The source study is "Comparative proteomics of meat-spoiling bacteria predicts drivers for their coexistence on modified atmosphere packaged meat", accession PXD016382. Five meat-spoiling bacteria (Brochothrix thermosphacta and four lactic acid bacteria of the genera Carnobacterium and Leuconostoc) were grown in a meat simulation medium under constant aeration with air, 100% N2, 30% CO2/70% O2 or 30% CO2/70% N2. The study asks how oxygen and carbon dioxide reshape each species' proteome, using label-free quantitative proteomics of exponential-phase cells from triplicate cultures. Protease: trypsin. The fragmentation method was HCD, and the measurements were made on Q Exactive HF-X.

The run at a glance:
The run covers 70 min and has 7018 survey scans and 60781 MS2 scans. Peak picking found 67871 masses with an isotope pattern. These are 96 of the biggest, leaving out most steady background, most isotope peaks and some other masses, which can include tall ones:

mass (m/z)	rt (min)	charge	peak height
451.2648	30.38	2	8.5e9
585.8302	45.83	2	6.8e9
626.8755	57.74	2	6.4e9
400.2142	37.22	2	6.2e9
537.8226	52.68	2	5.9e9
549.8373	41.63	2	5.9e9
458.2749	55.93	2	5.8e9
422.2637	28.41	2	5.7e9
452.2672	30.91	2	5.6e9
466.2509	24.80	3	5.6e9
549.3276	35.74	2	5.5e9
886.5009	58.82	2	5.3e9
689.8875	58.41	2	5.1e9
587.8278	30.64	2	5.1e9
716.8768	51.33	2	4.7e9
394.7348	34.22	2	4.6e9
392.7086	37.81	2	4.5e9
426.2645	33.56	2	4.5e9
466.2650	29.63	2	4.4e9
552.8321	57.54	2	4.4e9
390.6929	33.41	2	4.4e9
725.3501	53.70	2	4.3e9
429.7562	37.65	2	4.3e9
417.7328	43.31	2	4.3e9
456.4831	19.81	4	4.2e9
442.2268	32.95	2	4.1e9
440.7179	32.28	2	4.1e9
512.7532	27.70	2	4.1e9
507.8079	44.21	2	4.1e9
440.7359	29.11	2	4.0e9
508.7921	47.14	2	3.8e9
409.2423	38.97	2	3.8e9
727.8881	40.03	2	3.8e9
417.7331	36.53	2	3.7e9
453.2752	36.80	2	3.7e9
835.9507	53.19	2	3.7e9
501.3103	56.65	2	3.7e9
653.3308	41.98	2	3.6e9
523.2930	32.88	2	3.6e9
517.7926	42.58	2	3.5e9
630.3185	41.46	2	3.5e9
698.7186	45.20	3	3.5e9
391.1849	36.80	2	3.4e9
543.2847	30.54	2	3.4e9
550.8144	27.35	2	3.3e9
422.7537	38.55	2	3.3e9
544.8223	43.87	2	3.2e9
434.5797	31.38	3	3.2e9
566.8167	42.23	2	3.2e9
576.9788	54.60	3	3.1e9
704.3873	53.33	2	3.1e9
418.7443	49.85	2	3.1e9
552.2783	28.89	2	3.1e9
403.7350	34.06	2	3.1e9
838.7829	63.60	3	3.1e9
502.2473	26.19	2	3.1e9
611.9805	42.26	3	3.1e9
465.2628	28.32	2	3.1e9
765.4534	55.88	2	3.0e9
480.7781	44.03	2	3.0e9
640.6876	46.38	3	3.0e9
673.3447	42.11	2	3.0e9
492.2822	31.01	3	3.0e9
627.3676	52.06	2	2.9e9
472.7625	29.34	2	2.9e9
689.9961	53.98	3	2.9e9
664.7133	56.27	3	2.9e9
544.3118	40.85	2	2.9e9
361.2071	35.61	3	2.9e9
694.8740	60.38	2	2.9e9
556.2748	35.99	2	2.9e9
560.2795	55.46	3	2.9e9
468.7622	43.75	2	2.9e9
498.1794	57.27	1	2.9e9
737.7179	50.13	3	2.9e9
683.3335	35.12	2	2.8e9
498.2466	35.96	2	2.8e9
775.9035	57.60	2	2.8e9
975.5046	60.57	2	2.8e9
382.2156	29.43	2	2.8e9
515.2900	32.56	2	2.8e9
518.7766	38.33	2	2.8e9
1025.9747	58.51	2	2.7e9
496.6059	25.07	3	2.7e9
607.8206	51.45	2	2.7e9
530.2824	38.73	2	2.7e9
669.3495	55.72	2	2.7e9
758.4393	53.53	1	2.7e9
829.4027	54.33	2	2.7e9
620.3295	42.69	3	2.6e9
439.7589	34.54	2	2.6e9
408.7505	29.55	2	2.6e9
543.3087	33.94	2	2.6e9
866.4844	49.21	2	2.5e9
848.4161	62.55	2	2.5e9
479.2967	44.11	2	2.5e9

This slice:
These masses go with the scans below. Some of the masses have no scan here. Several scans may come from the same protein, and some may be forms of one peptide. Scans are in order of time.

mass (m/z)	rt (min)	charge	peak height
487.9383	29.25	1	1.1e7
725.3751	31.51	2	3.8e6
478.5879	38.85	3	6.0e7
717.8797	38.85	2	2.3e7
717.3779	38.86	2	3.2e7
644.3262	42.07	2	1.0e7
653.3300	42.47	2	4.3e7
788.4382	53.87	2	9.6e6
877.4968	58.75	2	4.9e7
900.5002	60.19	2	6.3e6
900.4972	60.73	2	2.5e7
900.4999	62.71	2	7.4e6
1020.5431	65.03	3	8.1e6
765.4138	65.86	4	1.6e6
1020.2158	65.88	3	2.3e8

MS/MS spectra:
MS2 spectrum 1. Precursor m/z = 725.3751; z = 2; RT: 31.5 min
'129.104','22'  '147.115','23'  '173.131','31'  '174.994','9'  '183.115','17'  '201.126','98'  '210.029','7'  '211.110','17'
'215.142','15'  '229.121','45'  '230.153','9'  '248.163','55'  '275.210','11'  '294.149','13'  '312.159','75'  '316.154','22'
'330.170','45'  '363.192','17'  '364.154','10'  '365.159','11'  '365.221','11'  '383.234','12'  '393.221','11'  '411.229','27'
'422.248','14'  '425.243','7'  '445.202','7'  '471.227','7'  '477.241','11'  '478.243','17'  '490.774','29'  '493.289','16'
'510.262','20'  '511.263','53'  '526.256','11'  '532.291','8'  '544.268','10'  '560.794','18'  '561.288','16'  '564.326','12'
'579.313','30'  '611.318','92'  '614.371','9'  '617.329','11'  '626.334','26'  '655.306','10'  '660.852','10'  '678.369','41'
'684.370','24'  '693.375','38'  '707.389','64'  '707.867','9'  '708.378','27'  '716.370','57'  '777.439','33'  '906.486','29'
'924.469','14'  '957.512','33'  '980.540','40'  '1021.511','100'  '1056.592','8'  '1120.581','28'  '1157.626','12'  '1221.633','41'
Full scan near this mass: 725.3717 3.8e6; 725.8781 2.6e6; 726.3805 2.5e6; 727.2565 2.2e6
ID: EVTVDEVNAAM[+15.9949]KK
Probability correct: 99%
Could also be: none close
From: Glyceraldehyde-3-phosphate dehydrogenase (gap, A0AB35FY40)
Ions assigned:
129.104 → y1-H2O
147.115 → y1
201.126 → a2
211.110 → b2-H2O
229.121 → b2
275.210 → y2
312.159 → b3-H2O
316.154 → int(TVD)
330.170 → b3
411.229 → b4-H2O
422.248 → y3
445.202 → int(TVDE)
493.289 → y4
511.263 → y9^2+
526.256 → b5-H2O
544.268 → b5
560.794 → y10^2+
564.326 → y5
611.318 → y11^2+
614.371 → y6-CH4SO
655.306 → b6-H2O
660.852 → y12^2+
678.369 → y6
693.375 → prec-CH4SO^2+
716.370 → prec-H2O^2+
777.439 → y7
906.486 → y8
957.512 → y9-CH4SO
1021.511 → y9
1120.581 → y10
1157.626 → y11-CH4SO
1221.633 → y11

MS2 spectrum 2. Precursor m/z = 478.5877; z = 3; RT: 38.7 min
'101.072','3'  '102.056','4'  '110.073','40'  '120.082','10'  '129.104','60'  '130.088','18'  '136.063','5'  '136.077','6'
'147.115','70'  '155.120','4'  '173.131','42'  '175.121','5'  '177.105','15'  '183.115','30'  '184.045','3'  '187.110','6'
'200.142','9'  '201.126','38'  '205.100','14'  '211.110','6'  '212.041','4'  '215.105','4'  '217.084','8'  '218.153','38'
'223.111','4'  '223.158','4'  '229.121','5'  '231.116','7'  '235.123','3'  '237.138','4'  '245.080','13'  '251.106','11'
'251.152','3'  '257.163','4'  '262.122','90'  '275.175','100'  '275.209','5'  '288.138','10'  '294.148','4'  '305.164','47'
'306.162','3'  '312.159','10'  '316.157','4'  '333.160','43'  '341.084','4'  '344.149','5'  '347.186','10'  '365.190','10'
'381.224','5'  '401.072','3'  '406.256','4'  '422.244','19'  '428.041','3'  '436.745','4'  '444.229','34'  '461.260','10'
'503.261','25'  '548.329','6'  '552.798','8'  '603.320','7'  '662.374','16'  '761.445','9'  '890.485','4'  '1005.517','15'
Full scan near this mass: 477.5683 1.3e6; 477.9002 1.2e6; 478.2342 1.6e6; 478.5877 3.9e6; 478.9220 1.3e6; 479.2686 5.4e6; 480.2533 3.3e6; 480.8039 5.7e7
Against scan 1, the neutral mass is about 15.99 Da lighter. Recurring here: that scan's b2, y1 and y2. Shifted by that mass: scan 1's y3 to 406.256, y5 to 548.329, y6 to 662.374, y7 to 761.445, y8 to 890.485.
ID: EVTVDEVNAAMKK
Probability correct: 99%
Could also be: none close
From: Glyceraldehyde-3-phosphate dehydrogenase (gap, A0AB35FY40)
Ions assigned:
102.056 → a1
129.104 → y1-H2O
130.088 → y1-NH3
147.115 → y1
201.126 → a2
211.110 → b2-H2O
229.121 → b2
275.209 → y2
312.159 → b3-H2O
344.149 → int(VDE)
381.224 → y7^2+
406.256 → y3
436.745 → y8-H2O^2+
503.261 → y9^2+
548.329 → y5
552.798 → y10^2+
603.320 → y11^2+
662.374 → y6
761.445 → y7
890.485 → y8
1005.517 → y9

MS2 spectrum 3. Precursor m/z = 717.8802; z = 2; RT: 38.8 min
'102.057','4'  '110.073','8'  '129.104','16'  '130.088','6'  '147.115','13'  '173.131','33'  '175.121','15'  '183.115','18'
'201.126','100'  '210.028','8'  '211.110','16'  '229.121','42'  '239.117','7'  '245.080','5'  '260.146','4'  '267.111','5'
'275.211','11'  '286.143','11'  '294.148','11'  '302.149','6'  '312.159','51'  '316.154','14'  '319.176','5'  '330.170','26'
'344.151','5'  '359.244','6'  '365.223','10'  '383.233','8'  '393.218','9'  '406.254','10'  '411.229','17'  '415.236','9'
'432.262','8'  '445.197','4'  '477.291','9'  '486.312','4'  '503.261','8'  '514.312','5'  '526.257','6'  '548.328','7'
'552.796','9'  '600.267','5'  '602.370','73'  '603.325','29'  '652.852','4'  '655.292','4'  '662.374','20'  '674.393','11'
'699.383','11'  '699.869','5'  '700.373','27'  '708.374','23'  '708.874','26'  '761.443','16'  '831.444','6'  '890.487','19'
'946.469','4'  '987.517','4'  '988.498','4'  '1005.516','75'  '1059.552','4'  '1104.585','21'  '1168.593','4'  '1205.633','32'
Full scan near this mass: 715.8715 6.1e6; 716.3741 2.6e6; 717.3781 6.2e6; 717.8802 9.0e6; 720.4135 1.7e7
ID: EVTVDEVNAAMKK isolated at M+1
Probability correct: 99%
Could also be: none close
From: Glyceraldehyde-3-phosphate dehydrogenase (gap, A0AB35FY40)
Ions assigned:
102.057 → a1
129.104 → y1-H2O
130.088 → y1-NH3
147.115 → y1
201.126 → a2
211.110 → b2-H2O
229.121 → b2
245.080 → int(DE)
260.146 → int(MK)
275.211 → y2
312.159 → b3-H2O
316.154 → int(TVD)
330.170 → b3
344.151 → int(VDE)
406.254 → y3
411.229 → b4-H2O
445.197 → int(TVDE)
477.291 → y4
503.261 → y9^2+
526.257 → b5-H2O
548.328 → y5
552.796 → y10^2+
603.325 → y11^2+
652.852 → y12^2+
662.374 → y6
708.374 → prec-H2O^2+
708.874 → prec-H2O^2+ 13C
761.443 → y7
890.487 → y8
1005.516 → y9
1104.585 → y10
1205.633 → y11

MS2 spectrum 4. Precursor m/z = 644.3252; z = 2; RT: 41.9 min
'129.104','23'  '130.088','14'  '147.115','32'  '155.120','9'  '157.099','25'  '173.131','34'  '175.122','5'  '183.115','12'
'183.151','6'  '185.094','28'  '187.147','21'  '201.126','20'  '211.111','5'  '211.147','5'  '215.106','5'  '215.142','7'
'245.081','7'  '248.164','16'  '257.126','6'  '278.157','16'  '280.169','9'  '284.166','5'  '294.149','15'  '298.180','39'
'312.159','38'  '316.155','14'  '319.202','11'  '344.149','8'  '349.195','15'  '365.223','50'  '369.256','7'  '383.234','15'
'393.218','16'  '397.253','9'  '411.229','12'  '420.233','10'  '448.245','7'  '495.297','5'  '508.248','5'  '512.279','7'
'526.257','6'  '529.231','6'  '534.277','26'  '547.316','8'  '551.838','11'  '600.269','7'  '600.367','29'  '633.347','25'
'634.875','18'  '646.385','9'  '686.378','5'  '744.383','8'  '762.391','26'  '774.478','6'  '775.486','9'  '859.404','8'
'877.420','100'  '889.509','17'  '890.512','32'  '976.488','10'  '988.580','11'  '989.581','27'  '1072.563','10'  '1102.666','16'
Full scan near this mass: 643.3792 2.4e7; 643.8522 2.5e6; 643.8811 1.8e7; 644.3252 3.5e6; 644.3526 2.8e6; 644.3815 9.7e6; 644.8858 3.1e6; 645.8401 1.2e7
ID: EVT[-18.0106]VDEVNAAMK
Probability correct: 45%
Could also be: E[-18.0106]VTVDEVNAAMK - 40%
Positional isomers that this scan does not fully resolve.
From: Glyceraldehyde-3-phosphate dehydrogenase (gap, A0AB35FY40)
Ions assigned for the first candidate:
129.104 → y1-H2O
130.088 → y1-NH3
147.115 → y1
155.120 → int(VT[-18.0106]-CO)
183.115 → int(VT[-18.0106])
201.126 → a2
211.111 → b2-H2O
215.106 → int(VD)
245.081 → int(DE)
257.126 → int(NAA)
278.157 → y2
284.166 → a3
294.149 → b3-H2O
312.159 → b3
344.149 → int(VDE)
349.195 → y3
383.234 → a4
393.218 → b4-H2O
411.229 → b4
420.233 → y4
508.248 → b5-H2O
526.257 → b5
534.277 → y5
633.347 → y6
744.383 → y7-H2O
762.391 → y7
859.404 → y8-H2O
877.420 → y8
976.488 → y9

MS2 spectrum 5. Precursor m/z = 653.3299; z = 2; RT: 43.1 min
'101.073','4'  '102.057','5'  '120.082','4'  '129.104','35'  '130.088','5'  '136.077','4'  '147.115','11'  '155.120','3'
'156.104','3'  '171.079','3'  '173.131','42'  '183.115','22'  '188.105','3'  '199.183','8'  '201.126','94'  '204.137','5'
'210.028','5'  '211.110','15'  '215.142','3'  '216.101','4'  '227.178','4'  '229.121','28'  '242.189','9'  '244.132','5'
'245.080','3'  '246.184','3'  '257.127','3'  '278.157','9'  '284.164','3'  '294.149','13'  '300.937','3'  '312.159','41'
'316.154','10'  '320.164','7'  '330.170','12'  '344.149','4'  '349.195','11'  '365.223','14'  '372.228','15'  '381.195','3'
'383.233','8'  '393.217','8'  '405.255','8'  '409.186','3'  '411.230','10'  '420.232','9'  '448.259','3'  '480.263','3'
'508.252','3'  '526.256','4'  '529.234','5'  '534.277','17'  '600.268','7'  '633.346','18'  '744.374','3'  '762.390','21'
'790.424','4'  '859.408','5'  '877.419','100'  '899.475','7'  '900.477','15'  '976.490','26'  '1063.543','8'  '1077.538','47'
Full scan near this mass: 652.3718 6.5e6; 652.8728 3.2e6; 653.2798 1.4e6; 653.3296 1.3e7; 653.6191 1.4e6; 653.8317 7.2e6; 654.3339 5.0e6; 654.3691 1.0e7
Compared with scan 2, this peptide measures about 128.10 Da lighter. The peaks in common include that scan's b2 and y1. Shifted by that mass: scan 2's y3 to 278.157 (y2 here), y5 to 420.232 (y4 here), y6 to 534.277 (y5 here), y7 to 633.346 (y6 here), y8 to 762.390 (y7 here).
ID: EVTVDEVNAAMK
Probability correct: 99%
Could also be: none close
From: Glyceraldehyde-3-phosphate dehydrogenase (gap, A0AB35FY40)
Ions assigned:
102.057 → a1
129.104 → y1-H2O
130.088 → y1-NH3
147.115 → y1
201.126 → a2
211.110 → b2-H2O
229.121 → b2
245.080 → int(DE)
257.127 → int(NAA)
278.157 → y2
312.159 → b3-H2O
316.154 → int(TVD)
330.170 → b3
344.149 → int(VDE)
349.195 → y3
411.230 → b4-H2O
420.232 → y4
526.256 → b5-H2O
534.277 → y5
633.346 → y6
744.374 → y7-H2O
762.390 → y7
859.408 → y8-H2O
877.419 → y8
976.490 → y9
1077.538 → y10

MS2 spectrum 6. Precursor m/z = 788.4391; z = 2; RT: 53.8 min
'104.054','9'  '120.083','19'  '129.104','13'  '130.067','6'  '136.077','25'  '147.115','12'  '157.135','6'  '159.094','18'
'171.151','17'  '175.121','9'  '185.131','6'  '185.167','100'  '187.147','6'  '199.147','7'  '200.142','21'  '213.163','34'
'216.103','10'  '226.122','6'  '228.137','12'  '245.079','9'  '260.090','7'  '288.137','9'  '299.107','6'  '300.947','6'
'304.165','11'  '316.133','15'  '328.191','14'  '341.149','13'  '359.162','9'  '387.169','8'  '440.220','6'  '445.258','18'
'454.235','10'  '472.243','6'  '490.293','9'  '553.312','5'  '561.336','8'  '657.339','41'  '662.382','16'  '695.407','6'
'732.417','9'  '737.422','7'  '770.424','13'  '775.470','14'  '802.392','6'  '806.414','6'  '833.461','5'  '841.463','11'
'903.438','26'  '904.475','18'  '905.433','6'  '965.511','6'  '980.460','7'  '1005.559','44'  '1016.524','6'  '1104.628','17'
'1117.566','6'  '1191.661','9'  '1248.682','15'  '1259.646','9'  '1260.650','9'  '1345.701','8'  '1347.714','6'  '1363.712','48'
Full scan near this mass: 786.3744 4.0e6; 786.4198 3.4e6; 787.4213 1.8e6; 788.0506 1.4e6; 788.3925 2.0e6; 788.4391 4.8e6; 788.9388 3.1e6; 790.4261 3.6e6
ID: VIDGSVTELTATLEK
Probability correct: 99%
Could also be: none close
From: Glyceraldehyde-3-phosphate dehydrogenase (gap, A0AB35FY40)
Ions assigned:
129.104 → y1-H2O
147.115 → y1
185.167 → a2
213.163 → b2
260.090 → int(DGS)
328.191 → b3
359.162 → int(DGSV)
454.235 → b5-H2O
472.243 → b5
490.293 → y4
561.336 → y5
662.382 → y6
775.470 → y7
1005.559 → y9
1104.628 → y10
1191.661 → y11
1248.682 → y12
1345.701 → y13-H2O
1363.712 → y13

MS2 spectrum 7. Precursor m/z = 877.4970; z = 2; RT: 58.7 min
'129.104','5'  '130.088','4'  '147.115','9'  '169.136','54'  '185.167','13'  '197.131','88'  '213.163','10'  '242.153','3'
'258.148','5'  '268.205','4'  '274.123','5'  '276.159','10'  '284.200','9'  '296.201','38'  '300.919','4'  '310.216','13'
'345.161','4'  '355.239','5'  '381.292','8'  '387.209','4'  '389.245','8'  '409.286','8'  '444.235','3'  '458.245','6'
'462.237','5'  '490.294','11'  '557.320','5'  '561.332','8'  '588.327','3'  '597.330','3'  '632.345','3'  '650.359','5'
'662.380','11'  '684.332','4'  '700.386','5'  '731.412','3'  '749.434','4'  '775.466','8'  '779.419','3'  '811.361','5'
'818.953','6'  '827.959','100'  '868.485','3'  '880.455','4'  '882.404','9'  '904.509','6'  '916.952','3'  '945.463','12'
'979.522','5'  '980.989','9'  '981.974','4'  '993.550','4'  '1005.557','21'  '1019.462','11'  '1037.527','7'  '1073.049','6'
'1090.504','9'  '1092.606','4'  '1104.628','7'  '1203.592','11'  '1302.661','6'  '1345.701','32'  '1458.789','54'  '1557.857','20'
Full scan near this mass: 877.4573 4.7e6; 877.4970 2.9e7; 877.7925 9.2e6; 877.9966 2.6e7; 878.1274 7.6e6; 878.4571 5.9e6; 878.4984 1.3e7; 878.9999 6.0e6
ID: VPVIDGS[-18.0106]VTELTATLEK
Probability correct: 45%
Could also be: VPVID[-18.0106]GSVTELTATLEK - 45%
Positional isomers that this scan does not fully resolve.
From: Glyceraldehyde-3-phosphate dehydrogenase (gap, A0AB35FY40)
Ions assigned for the first candidate:
129.104 → y1-H2O
130.088 → y1-NH3
147.115 → y1
169.136 → a2
185.167 → int(VI-CO)
197.131 → b2
213.163 → int(VI)
258.148 → y2-H2O
268.205 → a3
276.159 → y2
296.201 → b3
310.216 → int(PVI)
381.292 → a4
389.245 → y3
409.286 → b4
490.294 → y4
561.332 → y5
632.345 → b7-H2O
650.359 → b7
662.380 → y6
731.412 → b8-H2O
749.434 → b8
775.466 → y7
818.953 → y16-H2O^2+
827.959 → y16^2+
868.485 → prec-H2O^2+
904.509 → y8
979.522 → b10
1005.557 → y9
1092.606 → b11
1104.628 → y10
1345.701 → y13
1458.789 → y14
1557.857 → y15

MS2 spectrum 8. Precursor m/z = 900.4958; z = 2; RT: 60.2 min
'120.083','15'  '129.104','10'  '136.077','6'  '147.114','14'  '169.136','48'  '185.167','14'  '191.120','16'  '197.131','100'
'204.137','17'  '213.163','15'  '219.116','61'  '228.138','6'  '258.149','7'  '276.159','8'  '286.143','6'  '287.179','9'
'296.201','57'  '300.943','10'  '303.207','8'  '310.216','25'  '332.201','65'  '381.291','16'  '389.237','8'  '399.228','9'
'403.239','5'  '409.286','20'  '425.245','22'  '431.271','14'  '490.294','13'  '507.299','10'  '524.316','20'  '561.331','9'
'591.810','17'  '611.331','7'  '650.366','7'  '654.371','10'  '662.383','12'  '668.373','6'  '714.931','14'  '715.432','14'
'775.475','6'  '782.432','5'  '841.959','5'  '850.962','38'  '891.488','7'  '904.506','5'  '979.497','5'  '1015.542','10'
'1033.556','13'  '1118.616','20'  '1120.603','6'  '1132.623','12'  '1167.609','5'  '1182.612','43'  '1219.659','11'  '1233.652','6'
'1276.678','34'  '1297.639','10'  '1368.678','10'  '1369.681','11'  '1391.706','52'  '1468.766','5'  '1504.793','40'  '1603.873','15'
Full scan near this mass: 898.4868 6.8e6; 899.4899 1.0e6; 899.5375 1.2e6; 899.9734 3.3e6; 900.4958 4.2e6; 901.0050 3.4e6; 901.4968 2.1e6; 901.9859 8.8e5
Against scan 6, this peptide measures about 224.11 Da heavier. The peaks in common include that scan's y1, y4, y5 and y6.
ID: VPVIDGSVT[+27.9949]ELTATLEK
Probability correct: 90%
Could also be: none close
From: Glyceraldehyde-3-phosphate dehydrogenase (gap, A0AB35FY40)
Ions assigned:
129.104 → y1-H2O
147.114 → y1
169.136 → a2
185.167 → int(VI-CO)
197.131 → b2
213.163 → int(VI)
258.149 → y2-H2O
276.159 → y2
286.143 → int(IDG)
296.201 → b3
310.216 → int(PVI)
381.291 → a4
409.286 → b4
425.245 → int(PVID)
490.294 → y4
524.316 → b5
561.331 → y5
650.366 → b7-H2O
662.383 → y6
668.373 → b7
841.959 → y16-H2O^2+
850.962 → y16^2+
891.488 → prec-H2O^2+
904.506 → y8
1015.542 → y9-H2O
1033.556 → y9
1120.603 → b11-H2O
1132.623 → y10
1219.659 → y11
1276.678 → y12
1391.706 → y13
1504.793 → y14
1603.873 → y15

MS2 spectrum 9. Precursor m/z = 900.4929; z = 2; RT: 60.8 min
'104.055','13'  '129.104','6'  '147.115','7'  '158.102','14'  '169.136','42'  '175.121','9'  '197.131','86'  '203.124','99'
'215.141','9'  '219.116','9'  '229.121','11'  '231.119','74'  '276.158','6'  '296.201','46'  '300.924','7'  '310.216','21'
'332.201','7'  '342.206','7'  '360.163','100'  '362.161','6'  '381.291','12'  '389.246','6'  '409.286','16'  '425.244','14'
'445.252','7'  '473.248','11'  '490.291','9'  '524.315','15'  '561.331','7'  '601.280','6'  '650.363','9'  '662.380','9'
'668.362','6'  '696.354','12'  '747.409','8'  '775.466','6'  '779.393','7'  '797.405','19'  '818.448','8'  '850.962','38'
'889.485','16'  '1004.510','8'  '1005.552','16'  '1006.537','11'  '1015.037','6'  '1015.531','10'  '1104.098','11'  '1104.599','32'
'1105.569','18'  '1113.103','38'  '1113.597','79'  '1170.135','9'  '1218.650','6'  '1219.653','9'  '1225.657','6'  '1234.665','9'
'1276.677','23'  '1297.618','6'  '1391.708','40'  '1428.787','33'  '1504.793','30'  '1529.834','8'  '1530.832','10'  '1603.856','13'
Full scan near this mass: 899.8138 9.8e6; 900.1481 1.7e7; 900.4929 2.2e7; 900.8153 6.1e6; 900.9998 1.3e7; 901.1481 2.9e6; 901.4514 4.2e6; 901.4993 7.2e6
Same precursor as scan 8. A modification may sit on another residue here, which would move the fragments between the two sites. The peaks in common include that scan's y5, y6, y11, y12, y13, y14, y15 and y16^2+.
ID: VPVIDGS[+27.9949]VTELTATLEK
Probability correct: 55%
Could also be: VPVIDGSVT[+27.9949]ELTATLEK - 15%
Positional isomers that this scan does not fully resolve.
From: Glyceraldehyde-3-phosphate dehydrogenase (gap, A0AB35FY40), if the peptide is right
Ions assigned for the first candidate:
129.104 → y1-H2O
147.115 → y1
169.136 → a2
197.131 → b2
276.158 → y2
296.201 → b3
310.216 → int(PVI)
381.291 → a4
389.246 → y3
409.286 → b4
425.244 → int(PVID)
490.291 → y4
524.315 → b5
561.331 → y5
662.380 → y6
775.466 → y7
850.962 → y16^2+
1005.552 → y9
1219.653 → y11
1276.677 → y12
1391.708 → y13
1504.793 → y14
1603.856 → y15

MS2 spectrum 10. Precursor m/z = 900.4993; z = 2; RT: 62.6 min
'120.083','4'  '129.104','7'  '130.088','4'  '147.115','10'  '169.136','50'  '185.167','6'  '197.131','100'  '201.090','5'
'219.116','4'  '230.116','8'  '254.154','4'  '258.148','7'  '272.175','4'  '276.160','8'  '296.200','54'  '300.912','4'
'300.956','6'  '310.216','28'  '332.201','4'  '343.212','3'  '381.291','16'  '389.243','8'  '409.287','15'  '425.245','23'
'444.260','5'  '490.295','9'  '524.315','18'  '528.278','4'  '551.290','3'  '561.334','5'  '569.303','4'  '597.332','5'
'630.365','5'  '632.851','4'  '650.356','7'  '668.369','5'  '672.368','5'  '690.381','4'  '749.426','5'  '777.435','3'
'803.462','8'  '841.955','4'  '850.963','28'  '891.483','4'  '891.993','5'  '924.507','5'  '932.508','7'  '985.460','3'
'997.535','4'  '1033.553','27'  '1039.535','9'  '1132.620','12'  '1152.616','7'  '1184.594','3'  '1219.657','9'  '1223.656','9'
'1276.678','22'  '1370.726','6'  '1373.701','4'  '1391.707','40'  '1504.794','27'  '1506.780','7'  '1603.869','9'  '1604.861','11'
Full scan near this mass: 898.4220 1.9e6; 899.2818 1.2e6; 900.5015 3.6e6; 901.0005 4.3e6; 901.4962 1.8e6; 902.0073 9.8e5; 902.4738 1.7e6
The same precursor as scan 8, but 2 min later. A modification may sit on another residue here, which would move the fragments between the two sites. Shared peaks include that scan's y9, y10, y11, y12, y13, y14, y15 and y16^2+.
ID: VPVIDGSVTELT[+27.9949]ATLEK
Probability correct: 90%
Could also be: none close
From: Glyceraldehyde-3-phosphate dehydrogenase (gap, A0AB35FY40)
Ions assigned:
129.104 → y1-H2O
130.088 → y1-NH3
147.115 → y1
169.136 → a2
197.131 → b2
201.090 → int(T[+27.9949]A)
258.148 → y2-H2O
276.160 → y2
296.200 → b3
310.216 → int(PVI)
381.291 → a4
389.243 → y3
409.287 → b4
425.245 → int(PVID)
490.295 → y4
524.315 → b5
561.334 → y5
569.303 → int(PVIDGS)
650.356 → b7-H2O
668.369 → b7
672.368 → y6-H2O
690.381 → y6
749.426 → b8-H2O
803.462 → y7
841.955 → y16-H2O^2+
850.963 → y16^2+
932.508 → y8
997.535 → b10
1033.553 → y9
1132.620 → y10
1219.657 → y11
1276.678 → y12
1373.701 → y13-H2O
1391.707 → y13
1504.794 → y14
1603.869 → y15
1604.861 → y15 13C

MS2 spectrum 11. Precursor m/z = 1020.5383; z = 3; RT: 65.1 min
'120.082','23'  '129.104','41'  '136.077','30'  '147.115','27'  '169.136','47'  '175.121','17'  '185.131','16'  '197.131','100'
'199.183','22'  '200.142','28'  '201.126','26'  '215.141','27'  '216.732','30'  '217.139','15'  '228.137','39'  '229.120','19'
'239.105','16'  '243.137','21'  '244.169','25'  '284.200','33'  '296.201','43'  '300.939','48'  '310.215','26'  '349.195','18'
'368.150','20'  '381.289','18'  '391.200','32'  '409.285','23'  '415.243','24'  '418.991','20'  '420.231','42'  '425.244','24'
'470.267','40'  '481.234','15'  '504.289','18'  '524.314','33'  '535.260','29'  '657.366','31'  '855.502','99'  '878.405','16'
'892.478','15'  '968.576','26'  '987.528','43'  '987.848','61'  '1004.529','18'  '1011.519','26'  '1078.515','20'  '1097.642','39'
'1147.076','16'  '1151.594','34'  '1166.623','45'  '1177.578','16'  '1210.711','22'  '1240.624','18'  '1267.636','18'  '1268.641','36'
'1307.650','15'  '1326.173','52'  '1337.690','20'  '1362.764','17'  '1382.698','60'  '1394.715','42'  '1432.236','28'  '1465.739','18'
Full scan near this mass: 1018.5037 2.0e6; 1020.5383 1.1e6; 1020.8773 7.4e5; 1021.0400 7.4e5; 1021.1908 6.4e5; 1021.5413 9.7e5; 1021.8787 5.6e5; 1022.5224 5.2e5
Relative to scan 5, the neutral mass is about 1753.95 Da heavier. Recurring here: that scan's y1, y3 and y4.
ID: VPVIDGSVTELTATLEKEVTVDEVN[+0.9840]AAMK
Probability correct: 90%
Could also be: none close
From: Glyceraldehyde-3-phosphate dehydrogenase (gap, A0AB35FY40)
Ions assigned:
129.104 → y1-H2O
147.115 → y1
169.136 → a2
197.131 → b2
296.201 → b3
310.215 → int(PVI)
349.195 → y3
381.289 → a4
409.285 → b4
420.231 → y4
425.244 → int(PVID)
524.314 → b5
535.260 → y5
878.405 → y8
1078.515 → y10
1147.076 → y21^2+
1177.578 → y11
1268.641 → y24^2+
1326.173 → y25^2+
1382.698 → y26^2+
1432.236 → y27^2+

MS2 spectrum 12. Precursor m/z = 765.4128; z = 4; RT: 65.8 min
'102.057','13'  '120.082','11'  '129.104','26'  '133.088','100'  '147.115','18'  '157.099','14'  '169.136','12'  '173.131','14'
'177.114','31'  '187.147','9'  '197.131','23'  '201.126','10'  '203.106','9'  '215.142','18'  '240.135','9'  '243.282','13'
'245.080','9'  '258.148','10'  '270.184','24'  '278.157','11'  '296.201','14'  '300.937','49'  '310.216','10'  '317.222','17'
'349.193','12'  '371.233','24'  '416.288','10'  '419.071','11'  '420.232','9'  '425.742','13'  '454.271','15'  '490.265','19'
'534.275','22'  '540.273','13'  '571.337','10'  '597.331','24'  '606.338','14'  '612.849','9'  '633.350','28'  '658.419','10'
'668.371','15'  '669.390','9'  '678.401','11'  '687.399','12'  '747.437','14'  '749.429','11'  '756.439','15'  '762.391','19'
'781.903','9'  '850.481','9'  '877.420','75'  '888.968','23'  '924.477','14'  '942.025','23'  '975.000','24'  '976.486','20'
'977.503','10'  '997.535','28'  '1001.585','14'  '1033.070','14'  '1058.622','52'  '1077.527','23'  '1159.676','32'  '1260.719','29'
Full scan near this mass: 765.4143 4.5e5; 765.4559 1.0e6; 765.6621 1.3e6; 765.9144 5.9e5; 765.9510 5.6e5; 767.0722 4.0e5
Compared with scan 11, this peptide measures about 0.97 Da lighter. The peaks in common include scan 11's b2, b3, y1, y3 and y4. Moved by the same mass: that scan's y8 to 877.420, y10 to 1077.527.
ID: VPVIDGSVTELTATLEKEVTVDEVNAAMK
Probability correct: 99%
Could also be: none close
From: Glyceraldehyde-3-phosphate dehydrogenase (gap, A0AB35FY40)
Ions assigned:
102.057 → E immonium
129.104 → y1-H2O
147.115 → y1
169.136 → a2
197.131 → b2
278.157 → y2
296.201 → b3
310.216 → int(PVI)
349.193 → y3
420.232 → y4
534.275 → y5
633.350 → y6
668.371 → b7
749.429 → b8-H2O
762.391 → y7
781.903 → y14^2+
850.481 → b9-H2O
877.420 → y8
888.968 → y16^2+
924.477 → y17^2+
942.025 → b18^2+
975.000 → y18^2+
976.486 → y9
997.535 → b10
1033.070 → b20-H2O^2+
1077.527 → y10
Further peaks fit a co-eluting peptide: GVLTTGTEIEIVGLK (2+), giving b2 157.099, b3 270.184, y3 317.222, b4 371.233, y6 658.419, y10 1058.622, y11 1159.676, y12 1260.719

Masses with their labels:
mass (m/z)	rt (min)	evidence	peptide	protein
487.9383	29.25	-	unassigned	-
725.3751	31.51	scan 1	EVTVDEVNAAM[+15.9949]KK	gap
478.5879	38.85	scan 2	EVTVDEVNAAMKK	gap
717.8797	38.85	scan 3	EVTVDEVNAAMKK isolated at M+1	gap
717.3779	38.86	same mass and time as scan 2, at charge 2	EVTVDEVNAAMKK	gap
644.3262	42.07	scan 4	EVT[-18.0106]VDEVNAAMK (site uncertain)	gap
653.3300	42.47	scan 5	EVTVDEVNAAMK	gap
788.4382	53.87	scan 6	VIDGSVTELTATLEK	gap
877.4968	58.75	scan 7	VPVIDGS[-18.0106]VTELTATLEK (site uncertain)	gap
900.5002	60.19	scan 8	VPVIDGSVT[+27.9949]ELTATLEK	gap
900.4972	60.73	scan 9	VPVIDGS[+27.9949]VTELTATLEK (uncertain)	gap, if the peptide is right
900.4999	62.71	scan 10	VPVIDGSVTELT[+27.9949]ATLEK	gap
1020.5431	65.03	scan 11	VPVIDGSVTELTATLEKEVTVDEVN[+0.9840]AAMK	gap
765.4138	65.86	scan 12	VPVIDGSVTELTATLEKEVTVDEVNAAMK	gap
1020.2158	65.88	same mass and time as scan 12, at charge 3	VPVIDGSVTELTATLEKEVTVDEVNAAMK	gap

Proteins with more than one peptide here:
- Scans 1, 2, 3, 4, 5, 6, 7, 8, 10, 11 and 12: 5 peptides of Glyceraldehyde-3-phosphate dehydrogenase (gap, A0AB35FY40). These scans cover residues 240-269 of its 338 residues. Scan 9 may belong here too.